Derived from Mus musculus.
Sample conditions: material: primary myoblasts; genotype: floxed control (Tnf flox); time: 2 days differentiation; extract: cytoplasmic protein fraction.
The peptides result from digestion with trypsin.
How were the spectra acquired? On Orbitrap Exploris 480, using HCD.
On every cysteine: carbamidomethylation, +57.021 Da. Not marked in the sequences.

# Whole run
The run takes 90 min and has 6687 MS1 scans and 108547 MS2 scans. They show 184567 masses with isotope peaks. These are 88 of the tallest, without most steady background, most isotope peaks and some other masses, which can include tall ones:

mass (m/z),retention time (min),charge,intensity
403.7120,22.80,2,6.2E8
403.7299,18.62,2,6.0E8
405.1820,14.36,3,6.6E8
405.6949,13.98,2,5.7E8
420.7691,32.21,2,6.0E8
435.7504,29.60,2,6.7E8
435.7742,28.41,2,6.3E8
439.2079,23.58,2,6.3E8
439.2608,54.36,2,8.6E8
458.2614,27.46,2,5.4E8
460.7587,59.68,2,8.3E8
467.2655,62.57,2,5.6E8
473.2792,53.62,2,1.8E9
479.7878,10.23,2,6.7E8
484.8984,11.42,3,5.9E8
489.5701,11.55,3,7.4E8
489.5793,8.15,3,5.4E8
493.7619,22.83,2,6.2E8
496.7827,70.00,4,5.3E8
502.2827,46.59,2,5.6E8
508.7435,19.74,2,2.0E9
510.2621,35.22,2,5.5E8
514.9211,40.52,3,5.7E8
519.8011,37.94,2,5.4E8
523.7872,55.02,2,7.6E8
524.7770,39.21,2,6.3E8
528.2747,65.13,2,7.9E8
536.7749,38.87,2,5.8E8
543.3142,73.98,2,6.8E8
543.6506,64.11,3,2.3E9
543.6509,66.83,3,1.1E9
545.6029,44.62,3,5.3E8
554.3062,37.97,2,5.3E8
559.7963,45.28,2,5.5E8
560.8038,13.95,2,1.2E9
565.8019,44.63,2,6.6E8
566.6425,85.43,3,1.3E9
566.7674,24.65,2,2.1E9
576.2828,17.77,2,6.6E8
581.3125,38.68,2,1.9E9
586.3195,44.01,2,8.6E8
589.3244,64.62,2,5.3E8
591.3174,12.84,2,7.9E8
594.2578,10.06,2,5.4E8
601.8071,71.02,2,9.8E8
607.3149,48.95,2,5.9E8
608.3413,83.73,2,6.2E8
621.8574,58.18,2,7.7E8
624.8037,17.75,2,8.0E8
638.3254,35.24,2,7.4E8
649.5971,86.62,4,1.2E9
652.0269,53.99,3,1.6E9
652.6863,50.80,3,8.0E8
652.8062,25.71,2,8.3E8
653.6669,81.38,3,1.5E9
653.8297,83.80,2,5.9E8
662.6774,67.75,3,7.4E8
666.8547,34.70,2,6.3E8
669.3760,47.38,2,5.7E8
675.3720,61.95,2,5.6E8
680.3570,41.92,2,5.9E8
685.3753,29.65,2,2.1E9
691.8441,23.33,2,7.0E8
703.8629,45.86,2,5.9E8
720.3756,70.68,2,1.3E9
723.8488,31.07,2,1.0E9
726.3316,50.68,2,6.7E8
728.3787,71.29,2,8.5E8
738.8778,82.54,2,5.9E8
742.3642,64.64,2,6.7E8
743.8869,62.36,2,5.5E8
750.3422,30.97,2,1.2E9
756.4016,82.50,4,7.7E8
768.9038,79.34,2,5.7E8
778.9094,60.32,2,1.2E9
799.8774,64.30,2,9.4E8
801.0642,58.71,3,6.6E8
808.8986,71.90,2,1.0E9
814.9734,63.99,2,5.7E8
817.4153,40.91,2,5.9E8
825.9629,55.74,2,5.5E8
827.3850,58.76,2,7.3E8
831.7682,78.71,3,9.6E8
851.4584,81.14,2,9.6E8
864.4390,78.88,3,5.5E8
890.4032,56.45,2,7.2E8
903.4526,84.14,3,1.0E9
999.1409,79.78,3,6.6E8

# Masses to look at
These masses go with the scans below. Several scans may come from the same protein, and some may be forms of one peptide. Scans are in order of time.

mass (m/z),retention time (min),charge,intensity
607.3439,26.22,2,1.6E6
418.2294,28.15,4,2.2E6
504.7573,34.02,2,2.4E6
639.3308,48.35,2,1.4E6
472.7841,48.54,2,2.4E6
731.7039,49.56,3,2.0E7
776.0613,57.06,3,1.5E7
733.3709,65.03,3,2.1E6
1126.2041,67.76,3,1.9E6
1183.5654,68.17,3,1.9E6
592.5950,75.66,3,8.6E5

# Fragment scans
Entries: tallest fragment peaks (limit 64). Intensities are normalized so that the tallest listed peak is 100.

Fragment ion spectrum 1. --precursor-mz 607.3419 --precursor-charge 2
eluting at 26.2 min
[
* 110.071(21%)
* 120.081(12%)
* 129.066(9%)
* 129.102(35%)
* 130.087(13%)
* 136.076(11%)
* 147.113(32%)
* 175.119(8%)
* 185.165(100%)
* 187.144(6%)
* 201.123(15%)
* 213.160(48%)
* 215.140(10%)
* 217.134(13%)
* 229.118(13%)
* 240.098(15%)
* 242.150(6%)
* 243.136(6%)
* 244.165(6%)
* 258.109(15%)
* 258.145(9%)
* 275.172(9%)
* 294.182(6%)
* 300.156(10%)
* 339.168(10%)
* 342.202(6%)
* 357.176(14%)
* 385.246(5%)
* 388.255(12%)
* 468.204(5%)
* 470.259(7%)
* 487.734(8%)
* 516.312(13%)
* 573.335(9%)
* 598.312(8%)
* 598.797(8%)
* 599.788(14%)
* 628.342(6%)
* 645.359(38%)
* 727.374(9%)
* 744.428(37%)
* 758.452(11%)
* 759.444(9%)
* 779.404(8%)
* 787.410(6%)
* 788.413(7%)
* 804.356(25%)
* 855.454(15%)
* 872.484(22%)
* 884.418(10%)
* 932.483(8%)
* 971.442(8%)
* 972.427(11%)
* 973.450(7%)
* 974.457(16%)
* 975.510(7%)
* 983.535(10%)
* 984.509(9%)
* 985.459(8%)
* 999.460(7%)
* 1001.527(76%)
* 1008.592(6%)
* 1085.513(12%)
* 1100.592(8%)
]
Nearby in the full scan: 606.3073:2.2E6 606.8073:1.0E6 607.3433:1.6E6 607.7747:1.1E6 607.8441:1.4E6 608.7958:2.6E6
Sequence: LVEQVEQIQK
Match probability: 99%
Peak assignments: 185.165 a2 | 1001.527 y8 | 213.160 b2 | 645.359 y5 | 744.428 y6 | 129.102 y1-H2O | 147.113 y1 | 872.484 y7 | 240.098 int EQ-H2O | 258.109 int EQ | 855.454 y7-NH3 | 201.123 int VE-CO | 357.176 int VEQ | 516.312 y4 | 229.118 int VE | 130.087 y1-NH3 | 388.255 y3 | 339.168 int VEQ-H2O | 984.509 y8-NH3 | 275.172 y2 | 258.145 y2-NH3 | 1100.592 y9 | 470.259 b4 | 342.202 b3 | 242.150 int QI

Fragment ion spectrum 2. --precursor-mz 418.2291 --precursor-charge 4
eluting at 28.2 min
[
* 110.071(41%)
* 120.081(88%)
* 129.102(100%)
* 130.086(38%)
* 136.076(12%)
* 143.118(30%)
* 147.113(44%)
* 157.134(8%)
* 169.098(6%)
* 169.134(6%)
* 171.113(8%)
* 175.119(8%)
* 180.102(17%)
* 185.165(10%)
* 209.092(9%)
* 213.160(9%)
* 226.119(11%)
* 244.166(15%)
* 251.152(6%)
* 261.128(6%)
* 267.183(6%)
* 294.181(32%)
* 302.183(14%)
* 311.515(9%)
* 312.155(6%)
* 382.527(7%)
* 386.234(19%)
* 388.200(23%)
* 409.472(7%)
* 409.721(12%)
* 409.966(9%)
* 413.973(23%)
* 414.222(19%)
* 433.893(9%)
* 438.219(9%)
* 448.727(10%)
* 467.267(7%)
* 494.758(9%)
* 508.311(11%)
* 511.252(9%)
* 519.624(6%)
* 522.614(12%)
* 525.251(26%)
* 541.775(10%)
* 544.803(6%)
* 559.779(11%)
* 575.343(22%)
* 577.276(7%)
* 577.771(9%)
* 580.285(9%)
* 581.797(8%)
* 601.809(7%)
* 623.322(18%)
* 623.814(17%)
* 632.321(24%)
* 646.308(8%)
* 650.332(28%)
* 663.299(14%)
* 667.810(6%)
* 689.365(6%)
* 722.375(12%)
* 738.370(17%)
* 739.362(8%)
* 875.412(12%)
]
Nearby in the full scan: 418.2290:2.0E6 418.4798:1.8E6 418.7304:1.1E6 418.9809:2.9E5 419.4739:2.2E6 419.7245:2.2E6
Sequence: NKKPDVLHDDTIFK
Match probability: 99%
Peak assignments: 129.102 y1-H2O | 120.081 F immonium | 147.113 y1 | 110.071 H immonium | 130.086 y1-NH3 | 294.181 y2 | 650.332 y11++ | 632.321 b11++ | 388.200 b10+++ | 413.973 precursor-NH3++++ | 414.222 precursor-NH3++++ isotope | 623.322 b11-H2O++ | 623.814 b11-NH3++ | 738.370 y6 | 226.119 b2-NH3 | 508.311 y4 | 185.165 int VL-CO | 433.893 y11+++ | 311.515 b8+++ | 494.758 y8++ | 438.219 y7++ | 213.160 int VL | 581.797 b10++ | 601.809 y10++ | 251.152 int LH | 312.155 int PDV

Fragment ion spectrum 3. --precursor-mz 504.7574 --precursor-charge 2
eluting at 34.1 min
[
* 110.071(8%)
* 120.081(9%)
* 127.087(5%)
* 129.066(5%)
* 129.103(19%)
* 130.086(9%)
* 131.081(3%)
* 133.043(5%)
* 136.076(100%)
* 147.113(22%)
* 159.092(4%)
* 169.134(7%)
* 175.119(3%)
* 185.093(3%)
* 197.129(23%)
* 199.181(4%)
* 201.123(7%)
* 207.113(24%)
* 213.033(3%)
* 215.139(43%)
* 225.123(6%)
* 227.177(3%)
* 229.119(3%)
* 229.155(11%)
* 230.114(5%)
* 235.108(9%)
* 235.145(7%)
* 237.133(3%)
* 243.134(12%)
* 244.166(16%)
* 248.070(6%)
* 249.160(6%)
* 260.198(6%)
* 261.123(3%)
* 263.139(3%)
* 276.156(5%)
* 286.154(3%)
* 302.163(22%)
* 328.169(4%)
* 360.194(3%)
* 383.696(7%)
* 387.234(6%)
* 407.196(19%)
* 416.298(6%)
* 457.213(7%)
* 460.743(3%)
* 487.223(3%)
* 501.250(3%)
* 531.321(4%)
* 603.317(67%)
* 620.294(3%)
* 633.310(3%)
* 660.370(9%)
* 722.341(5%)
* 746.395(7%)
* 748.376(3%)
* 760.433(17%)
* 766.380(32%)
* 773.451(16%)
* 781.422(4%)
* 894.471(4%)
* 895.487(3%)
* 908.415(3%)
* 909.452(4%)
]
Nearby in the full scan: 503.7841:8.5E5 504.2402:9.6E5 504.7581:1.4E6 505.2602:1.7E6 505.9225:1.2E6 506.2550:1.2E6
Sequence: EIYPVMEK
Match probability: 95%
Peak assignments: 136.076 Y immonium | 603.317 y5 | 215.139 a2 | 766.380 y6 | 197.129 int PV | 302.163 y5++ | 147.113 y1 | 407.196 y3 | 129.103 y1-H2O | 243.134 b2 | 130.086 y1-NH3 | 169.134 int PV-CO | 457.213 int PVME | 383.696 y6++ | 225.123 b2-H2O | 276.156 y2 | 328.169 int PVM | 261.123 int YP | 360.194 int YPV | 748.376 y6-H2O

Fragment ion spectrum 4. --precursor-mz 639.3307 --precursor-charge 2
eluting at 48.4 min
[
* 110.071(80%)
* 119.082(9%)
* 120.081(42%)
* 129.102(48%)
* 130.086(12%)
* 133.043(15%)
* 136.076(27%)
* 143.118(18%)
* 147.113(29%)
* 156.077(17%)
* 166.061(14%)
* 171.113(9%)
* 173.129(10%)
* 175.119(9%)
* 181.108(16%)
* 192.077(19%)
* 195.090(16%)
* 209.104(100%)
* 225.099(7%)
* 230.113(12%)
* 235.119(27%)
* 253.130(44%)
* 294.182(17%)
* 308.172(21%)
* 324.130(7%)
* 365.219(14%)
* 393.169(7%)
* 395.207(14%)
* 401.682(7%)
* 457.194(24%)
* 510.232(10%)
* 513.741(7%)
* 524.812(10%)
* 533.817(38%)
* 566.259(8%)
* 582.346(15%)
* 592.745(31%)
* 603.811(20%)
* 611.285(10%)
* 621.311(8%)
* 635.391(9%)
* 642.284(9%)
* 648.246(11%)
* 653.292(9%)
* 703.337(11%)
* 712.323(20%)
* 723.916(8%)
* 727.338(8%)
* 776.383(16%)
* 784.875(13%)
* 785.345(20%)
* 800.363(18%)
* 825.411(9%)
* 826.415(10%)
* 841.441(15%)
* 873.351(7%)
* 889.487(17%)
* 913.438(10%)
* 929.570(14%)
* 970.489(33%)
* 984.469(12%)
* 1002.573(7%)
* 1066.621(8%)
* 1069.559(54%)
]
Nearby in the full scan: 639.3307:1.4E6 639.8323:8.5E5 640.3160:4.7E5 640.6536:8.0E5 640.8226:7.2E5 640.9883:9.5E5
Sequence: AHVETDFIAFK
Match probability: 99%
Peak assignments: 209.104 b2 | 110.071 H immonium | 1069.559 y9 | 129.102 y1-H2O | 120.081 F immonium | 970.489 y8 | 147.113 y1 | 308.172 b3 | 603.811 y10++ | 800.363 b7 | 294.182 y2 | 181.108 a2 | 841.441 y7 | 365.219 y3 | 130.086 y1-NH3 | 913.438 b8 | 653.292 b6

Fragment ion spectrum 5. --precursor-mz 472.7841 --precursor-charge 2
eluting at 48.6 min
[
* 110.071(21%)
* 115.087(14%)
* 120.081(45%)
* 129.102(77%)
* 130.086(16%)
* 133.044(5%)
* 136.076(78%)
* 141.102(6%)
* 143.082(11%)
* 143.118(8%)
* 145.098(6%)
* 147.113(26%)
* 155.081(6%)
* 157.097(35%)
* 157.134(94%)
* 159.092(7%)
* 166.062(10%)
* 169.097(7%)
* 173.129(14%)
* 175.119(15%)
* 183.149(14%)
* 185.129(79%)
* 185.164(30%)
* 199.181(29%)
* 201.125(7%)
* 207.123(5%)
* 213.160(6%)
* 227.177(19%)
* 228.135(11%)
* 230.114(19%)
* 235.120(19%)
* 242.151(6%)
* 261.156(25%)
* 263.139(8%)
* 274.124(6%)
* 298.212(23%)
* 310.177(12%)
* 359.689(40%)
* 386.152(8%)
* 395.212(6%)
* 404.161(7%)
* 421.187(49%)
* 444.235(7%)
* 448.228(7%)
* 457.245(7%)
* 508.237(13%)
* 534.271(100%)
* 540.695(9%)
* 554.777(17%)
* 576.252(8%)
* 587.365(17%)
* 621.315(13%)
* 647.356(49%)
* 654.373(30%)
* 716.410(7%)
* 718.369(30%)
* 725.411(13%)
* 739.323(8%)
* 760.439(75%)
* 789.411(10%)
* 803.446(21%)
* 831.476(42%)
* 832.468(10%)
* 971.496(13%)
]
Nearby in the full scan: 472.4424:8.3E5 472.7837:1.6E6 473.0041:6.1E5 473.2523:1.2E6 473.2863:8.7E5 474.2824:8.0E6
Sequence: LALIICNK
Match probability: 99%
Peak assignments: 534.271 y4 | 157.134 a2 | 185.129 b2 | 129.102 y1-H2O | 760.439 y6 | 421.187 y3 | 647.356 y5 | 831.476 y7 | 199.181 int LI-CO | 147.113 y1 | 261.156 y2 | 298.212 b3 | 227.177 int LI | 130.086 y1-NH3 | 404.161 y3-NH3 | 274.124 int IC | 133.044 C(cam) immonium

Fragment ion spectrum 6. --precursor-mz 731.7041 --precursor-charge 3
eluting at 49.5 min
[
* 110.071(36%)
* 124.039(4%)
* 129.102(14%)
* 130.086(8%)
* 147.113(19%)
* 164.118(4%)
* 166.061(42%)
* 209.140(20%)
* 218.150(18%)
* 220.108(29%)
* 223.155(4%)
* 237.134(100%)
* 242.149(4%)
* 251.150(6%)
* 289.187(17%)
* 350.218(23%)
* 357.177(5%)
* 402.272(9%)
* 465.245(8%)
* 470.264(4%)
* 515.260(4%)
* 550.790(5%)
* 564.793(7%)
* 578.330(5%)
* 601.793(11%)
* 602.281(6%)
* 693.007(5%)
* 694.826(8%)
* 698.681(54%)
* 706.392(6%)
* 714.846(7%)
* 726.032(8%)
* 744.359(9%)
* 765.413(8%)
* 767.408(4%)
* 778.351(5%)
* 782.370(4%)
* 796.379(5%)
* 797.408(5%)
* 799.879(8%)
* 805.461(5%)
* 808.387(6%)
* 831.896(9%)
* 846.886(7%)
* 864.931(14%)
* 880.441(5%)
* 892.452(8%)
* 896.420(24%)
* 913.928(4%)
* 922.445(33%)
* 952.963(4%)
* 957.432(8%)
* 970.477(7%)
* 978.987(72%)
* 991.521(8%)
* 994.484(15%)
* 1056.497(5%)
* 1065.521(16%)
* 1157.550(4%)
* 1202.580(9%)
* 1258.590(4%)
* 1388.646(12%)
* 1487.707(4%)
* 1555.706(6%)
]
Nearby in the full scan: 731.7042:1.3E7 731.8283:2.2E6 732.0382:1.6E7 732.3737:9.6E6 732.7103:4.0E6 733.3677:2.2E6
Sequence: VHLDIQVGEHANDYAEIAAK
Match probability: 99%
Peak assignments: 237.134 b2 | 978.987 y18++ | 698.681 y19+++ | 110.071 H immonium | 922.445 y17++ | 896.420 b16++ | 350.218 b3 | 209.140 a2 | 147.113 y1 | 218.150 y2 | 289.187 y3 | 1065.521 y10 | 994.484 y9 | 864.931 y16++ | 129.102 y1-H2O | 1388.646 y13 | 601.793 y11++ | 1202.580 y11 | 831.896 b15++ | 402.272 y4 | 744.359 y14++ | 465.245 b4 | 130.086 y1-NH3 | 765.413 y7 | 799.879 y15-NH3++ | 991.521 b9 | 694.826 y13++ | 726.032 precursor-NH3+++ | 714.846 b13++ | 970.477 y18-NH3++ | 564.793 b10++ | 706.392 b6 | 251.150 int HL | 808.387 y15++ | 880.441 y8 | 578.330 b5 | 357.177 int DIQ | 805.461 b7 | 796.379 b14++ | 242.149 int IQ | 1487.707 y14 | 223.155 int HL-CO | 470.264 int LDIQ | 913.928 y17-NH3++ | 952.963 b17++

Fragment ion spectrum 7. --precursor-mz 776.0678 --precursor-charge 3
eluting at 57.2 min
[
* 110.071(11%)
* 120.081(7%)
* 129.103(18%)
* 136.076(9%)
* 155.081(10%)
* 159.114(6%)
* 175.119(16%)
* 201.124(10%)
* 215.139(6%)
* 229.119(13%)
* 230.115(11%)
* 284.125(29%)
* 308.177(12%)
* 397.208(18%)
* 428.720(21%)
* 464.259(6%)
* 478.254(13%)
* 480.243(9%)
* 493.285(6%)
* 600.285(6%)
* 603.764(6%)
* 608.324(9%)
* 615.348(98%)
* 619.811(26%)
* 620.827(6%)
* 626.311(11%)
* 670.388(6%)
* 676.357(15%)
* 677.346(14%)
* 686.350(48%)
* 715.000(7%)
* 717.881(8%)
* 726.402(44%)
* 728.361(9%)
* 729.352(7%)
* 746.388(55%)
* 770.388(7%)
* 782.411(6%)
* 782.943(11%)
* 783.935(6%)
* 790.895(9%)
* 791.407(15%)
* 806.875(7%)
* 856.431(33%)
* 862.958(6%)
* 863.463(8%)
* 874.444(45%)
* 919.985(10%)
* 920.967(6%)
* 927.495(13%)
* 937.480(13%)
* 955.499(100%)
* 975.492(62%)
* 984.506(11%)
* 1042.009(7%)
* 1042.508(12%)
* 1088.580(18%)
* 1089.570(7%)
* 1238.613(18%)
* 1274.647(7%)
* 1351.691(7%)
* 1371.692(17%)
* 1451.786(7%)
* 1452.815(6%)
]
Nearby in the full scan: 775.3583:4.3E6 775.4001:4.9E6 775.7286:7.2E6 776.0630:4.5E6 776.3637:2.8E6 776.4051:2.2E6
Sequence: KVQHSFEVPGELTQMPTIER
Match probability: 99%
Peak assignments: 955.499 b8 | 615.348 y5 | 975.492 y8 | 746.388 y6 | 686.350 y12++ | 874.444 y7 | 856.431 b7 | 284.125 int PGE | 619.811 b11++ | 428.720 b7++ | 1238.613 b11 | 397.208 int PGEL | 1088.580 y9 | 1371.692 y12 | 175.119 y1 | 676.357 b12++ | 791.407 y14-H2O++ | 677.346 y12-H2O++ | 478.254 b8++ | 937.480 b8-H2O | 229.119 int EV | 308.177 y5++ | 230.115 int TQ | 626.311 int PGELTQ | 110.071 H immonium | 201.124 int EV-CO | 155.081 int PG | 790.895 b14++ | 717.881 b13-H2O++ | 1351.691 b12 | 1274.647 y11 | 120.081 F immonium | 729.352 y6-NH3 | 770.388 precursor-NH3+++ | 215.139 int LT | 493.285 b4

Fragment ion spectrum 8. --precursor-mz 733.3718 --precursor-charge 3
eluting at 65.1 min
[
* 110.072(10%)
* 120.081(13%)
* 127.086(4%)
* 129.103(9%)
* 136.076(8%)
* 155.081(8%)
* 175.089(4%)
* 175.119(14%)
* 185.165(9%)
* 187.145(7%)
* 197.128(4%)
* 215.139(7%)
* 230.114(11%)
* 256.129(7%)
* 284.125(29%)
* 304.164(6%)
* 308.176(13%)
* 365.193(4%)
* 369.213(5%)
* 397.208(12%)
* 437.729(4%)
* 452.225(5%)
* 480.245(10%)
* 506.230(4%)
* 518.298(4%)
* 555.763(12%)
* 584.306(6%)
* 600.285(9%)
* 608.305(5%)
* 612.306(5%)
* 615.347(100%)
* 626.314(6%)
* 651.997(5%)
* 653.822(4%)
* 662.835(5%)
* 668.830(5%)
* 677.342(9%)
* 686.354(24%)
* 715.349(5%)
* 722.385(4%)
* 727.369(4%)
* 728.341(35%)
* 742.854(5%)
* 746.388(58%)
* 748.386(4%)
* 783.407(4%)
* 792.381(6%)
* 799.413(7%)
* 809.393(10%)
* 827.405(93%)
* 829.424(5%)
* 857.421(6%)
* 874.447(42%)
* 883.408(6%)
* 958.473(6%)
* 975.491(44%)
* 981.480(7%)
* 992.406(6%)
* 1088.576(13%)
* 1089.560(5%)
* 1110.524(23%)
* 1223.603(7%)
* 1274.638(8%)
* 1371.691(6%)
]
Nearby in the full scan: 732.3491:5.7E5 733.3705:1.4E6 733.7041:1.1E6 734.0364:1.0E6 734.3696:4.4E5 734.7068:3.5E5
Against scan 7, the neutral mass is about 128.09 Da lighter. Shared peaks include scan 7's y5++, y6, y7, y8, y9, y11, y12 and y12++. Shifted by that mass, divided by the ion's charge: scan 7's b4 to 365.193 (b3 here), b7 to 728.341 (b6 here), b8 to 827.405 (b7 here), b11 to 1110.524 (b10 here), b11++ to 555.763 (b10++ here).
Sequence: VQHSFEVPGELTQMPTIER
Match probability: 99%
Peak assignments: 615.347 y5 | 827.405 b7 | 746.388 y6 | 975.491 y8 | 874.447 y7 | 728.341 b6 | 284.125 int PGE | 686.354 y12++ | 1110.524 b10 | 175.119 y1 | 1088.576 y9 | 308.176 y5++ | 120.081 F immonium | 397.208 int PGEL | 555.763 b10++ | 230.114 int TQ | 809.393 b7-H2O | 110.072 H immonium | 677.342 y12-H2O++ | 155.081 int PG | 1274.638 y11 | 215.139 int LT | 187.145 int LT-CO | 981.480 b9 | 1223.603 b11 | 799.413 a7 | 857.421 y7-NH3 | 304.164 y2 | 958.473 y8-NH3 | 1371.691 y12 | 626.314 int PGELTQ | 792.381 b14++ | 662.835 b12++ | 452.225 b4 | 612.306 b11++ | 437.729 y7++ | 365.193 b3 | 197.128 int VP | 127.086 int PG-CO | 518.298 y4 | 727.369 precursor-H2O+++ | 653.822 b12-H2O++

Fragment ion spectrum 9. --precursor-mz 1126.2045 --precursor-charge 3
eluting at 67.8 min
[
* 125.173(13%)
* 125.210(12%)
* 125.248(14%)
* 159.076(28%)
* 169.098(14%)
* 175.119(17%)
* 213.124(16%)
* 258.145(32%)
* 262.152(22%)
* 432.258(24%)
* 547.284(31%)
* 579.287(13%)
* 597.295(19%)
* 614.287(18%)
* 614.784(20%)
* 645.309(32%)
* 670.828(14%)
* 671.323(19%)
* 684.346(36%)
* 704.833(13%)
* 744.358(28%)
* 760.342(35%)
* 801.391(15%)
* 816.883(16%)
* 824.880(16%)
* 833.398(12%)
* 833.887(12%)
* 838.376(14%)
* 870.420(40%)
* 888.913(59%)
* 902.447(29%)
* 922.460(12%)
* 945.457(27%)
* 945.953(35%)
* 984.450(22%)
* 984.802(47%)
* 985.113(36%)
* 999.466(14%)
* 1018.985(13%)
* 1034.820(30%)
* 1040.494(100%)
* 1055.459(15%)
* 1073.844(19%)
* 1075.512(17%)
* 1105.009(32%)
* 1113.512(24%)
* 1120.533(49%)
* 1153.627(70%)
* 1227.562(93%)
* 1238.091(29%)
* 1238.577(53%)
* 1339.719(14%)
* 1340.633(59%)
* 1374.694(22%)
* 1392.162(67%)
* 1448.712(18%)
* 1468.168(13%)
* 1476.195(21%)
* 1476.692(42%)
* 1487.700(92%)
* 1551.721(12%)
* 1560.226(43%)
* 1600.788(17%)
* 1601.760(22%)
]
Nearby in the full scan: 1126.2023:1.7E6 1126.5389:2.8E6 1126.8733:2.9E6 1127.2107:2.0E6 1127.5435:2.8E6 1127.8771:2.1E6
Sequence: SAVPAPNHQPEVFCNQIFINNEWHDAVSR
Match probability: 99%
Peak assignments: 1040.494 y26+++ | 1227.562 y10 | 1487.700 y12 | 888.913 b16++ | 1340.633 y11 | 1120.533 precursor-NH3+++ | 1560.226 y26++ | 1476.692 y24++ isotope | 870.420 y7 | 684.346 y6 | 945.953 b17++ isotope | 645.309 int PAPNHQ | 258.145 b3 | 547.284 y5 | 1238.091 y20++ | 902.447 b9 | 744.358 y12++ | 159.076 b2 | 945.457 b17++ | 432.258 y4 | 1113.512 y9 | 1374.694 b13 | 262.152 y2 | 1601.760 b28++ | 1476.195 y24++ | 614.784 y10++ isotope | 671.323 y11++ isotope | 614.287 y10++ | 1075.512 b19++ | 175.119 y1 | 1600.788 y13 | 824.880 b15++ | 999.466 y8 | 169.098 int PA | 670.828 y11++ | 1018.985 b18++ | 1551.721 y26-NH3++

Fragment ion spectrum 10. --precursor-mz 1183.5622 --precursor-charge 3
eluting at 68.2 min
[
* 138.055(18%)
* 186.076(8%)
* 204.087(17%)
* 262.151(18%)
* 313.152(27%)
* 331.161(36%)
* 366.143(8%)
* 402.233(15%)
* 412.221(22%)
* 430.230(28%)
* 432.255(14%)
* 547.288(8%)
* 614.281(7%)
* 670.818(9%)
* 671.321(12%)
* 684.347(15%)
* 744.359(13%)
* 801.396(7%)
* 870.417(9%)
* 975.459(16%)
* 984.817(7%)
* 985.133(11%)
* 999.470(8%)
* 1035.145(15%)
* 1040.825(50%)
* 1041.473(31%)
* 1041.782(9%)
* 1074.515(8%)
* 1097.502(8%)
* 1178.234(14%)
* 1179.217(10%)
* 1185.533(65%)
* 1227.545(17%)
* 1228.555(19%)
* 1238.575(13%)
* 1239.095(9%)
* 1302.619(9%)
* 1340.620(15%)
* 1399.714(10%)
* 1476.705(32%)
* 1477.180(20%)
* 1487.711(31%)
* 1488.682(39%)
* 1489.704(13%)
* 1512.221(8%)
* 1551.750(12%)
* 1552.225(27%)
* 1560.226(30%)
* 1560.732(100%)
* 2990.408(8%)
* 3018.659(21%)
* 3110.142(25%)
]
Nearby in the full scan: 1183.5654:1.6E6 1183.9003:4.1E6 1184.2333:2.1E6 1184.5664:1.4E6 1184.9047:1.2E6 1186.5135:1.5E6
Relative to scan 9, this peptide measures about 172.07 Da heavier. Recurring here: that scan's y8, y10, y10++, y11, y11++, y12, y12++ and y26++. Moved by the same mass: that scan's b9 to 1074.515 (b11 here).
Sequence: ATSAVPAPNHQPEVFCNQIFINNEWHDAVSR
Match probability: 90%
Peak assignments: 1560.732 y26++ isotope | 331.161 b4 | 1487.711 y12 | 1560.226 y26++ | 430.230 b5 | 313.152 b4-H2O | 412.221 b5-H2O | 1228.555 y10 isotope | 262.151 y2 | 1227.545 y10 | 1340.620 y11 | 402.233 a5 | 684.347 y6 | 432.255 y4 | 744.359 y12++ | 671.321 y11++ isotope | 1399.714 b14 | 870.417 y7 | 670.818 y11++ | 547.288 y5 | 999.470 y8 | 1074.515 b11 | 614.281 y10++

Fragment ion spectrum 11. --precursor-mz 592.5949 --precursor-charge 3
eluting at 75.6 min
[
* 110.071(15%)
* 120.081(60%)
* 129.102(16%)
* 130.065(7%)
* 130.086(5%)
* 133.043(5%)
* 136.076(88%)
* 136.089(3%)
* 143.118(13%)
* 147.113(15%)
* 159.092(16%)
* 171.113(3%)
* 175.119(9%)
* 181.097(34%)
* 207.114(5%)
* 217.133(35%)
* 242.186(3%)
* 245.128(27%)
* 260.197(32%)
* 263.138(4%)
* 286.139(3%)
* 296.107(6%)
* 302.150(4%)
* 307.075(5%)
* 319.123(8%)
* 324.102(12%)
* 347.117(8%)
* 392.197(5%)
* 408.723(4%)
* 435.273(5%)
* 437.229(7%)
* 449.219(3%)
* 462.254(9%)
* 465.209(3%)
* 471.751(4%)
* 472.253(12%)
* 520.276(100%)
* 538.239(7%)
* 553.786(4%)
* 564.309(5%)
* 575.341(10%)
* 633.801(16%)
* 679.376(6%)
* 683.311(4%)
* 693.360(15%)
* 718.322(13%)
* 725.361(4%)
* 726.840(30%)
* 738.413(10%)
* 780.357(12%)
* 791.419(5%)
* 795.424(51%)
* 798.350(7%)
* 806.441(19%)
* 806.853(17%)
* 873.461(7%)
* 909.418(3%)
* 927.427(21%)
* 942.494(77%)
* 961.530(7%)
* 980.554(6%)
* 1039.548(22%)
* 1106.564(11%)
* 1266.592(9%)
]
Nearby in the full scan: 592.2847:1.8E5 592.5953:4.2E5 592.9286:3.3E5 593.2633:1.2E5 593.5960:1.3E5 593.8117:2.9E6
Sequence: YCWCYHLEEIFR
Match probability: 99%
Peak assignments: 136.076 Y immonium | 120.081 F immonium | 726.840 y10++ | 806.441 y6 | 806.853 y11++ | 159.092 W immonium | 633.801 y9++ | 693.360 y5 | 110.071 H immonium | 718.322 y10-NH3++ | 324.102 b2 | 472.253 y7++ | 1106.564 y8 | 175.119 y1 | 1266.592 y9 | 798.350 y11-NH3++ | 538.239 y11+++ | 296.107 a2 | 435.273 y3 | 133.043 C(cam) immonium | 564.309 y4 | 553.786 y8++
Further peaks fit a co-eluting peptide: RCLFTLLGHLDYIR, charge 3, m/z 592.99; its peaks: 679.376 y5 | 791.419 b6 | 873.461 y7 | 961.530 b8

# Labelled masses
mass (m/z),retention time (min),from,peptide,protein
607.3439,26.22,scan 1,LVEQVEQIQK,Tmed9
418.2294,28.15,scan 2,NKKPDVLHDDTIFK,Casp12
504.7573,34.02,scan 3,EIYPVMEK,Casp12
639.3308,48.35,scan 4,AHVETDFIAFK,Casp12
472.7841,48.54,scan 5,LALIICNK,Casp12
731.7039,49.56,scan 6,VHLDIQVGEHANDYAEIAAK,Tmed9
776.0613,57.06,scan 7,KVQHSFEVPGELTQMPTIER,Casp12
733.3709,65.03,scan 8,VQHSFEVPGELTQMPTIER,Casp12
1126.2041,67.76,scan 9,SAVPAPNHQPEVFCNQIFINNEWHDAVSR,Aldh2
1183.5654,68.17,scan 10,ATSAVPAPNHQPEVFCNQIFINNEWHDAVSR,Aldh2
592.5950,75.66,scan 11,YCWCYHLEEIFR,Casp12

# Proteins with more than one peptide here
- Scans 1 and 6: 2 peptides of Transmembrane emp24 domain-containing protein 9 (Tmed9, Q99KF1). These scans cover residues 139-158 and 171-180 of its 235 residues.
- Scans 2, 3, 4, 5, 7, 8 and 11: 7 peptides of Caspase-12 (Casp12, O08736). These scans cover residues 164-171, 177-184, 263-276, 336-346 and 375-406 of its 419 residues.
- Scans 9 and 10: 2 peptides of Aldehyde dehydrogenase, mitochondrial (Aldh2, P47738). These scans cover residues 23-53 of its 519 residues.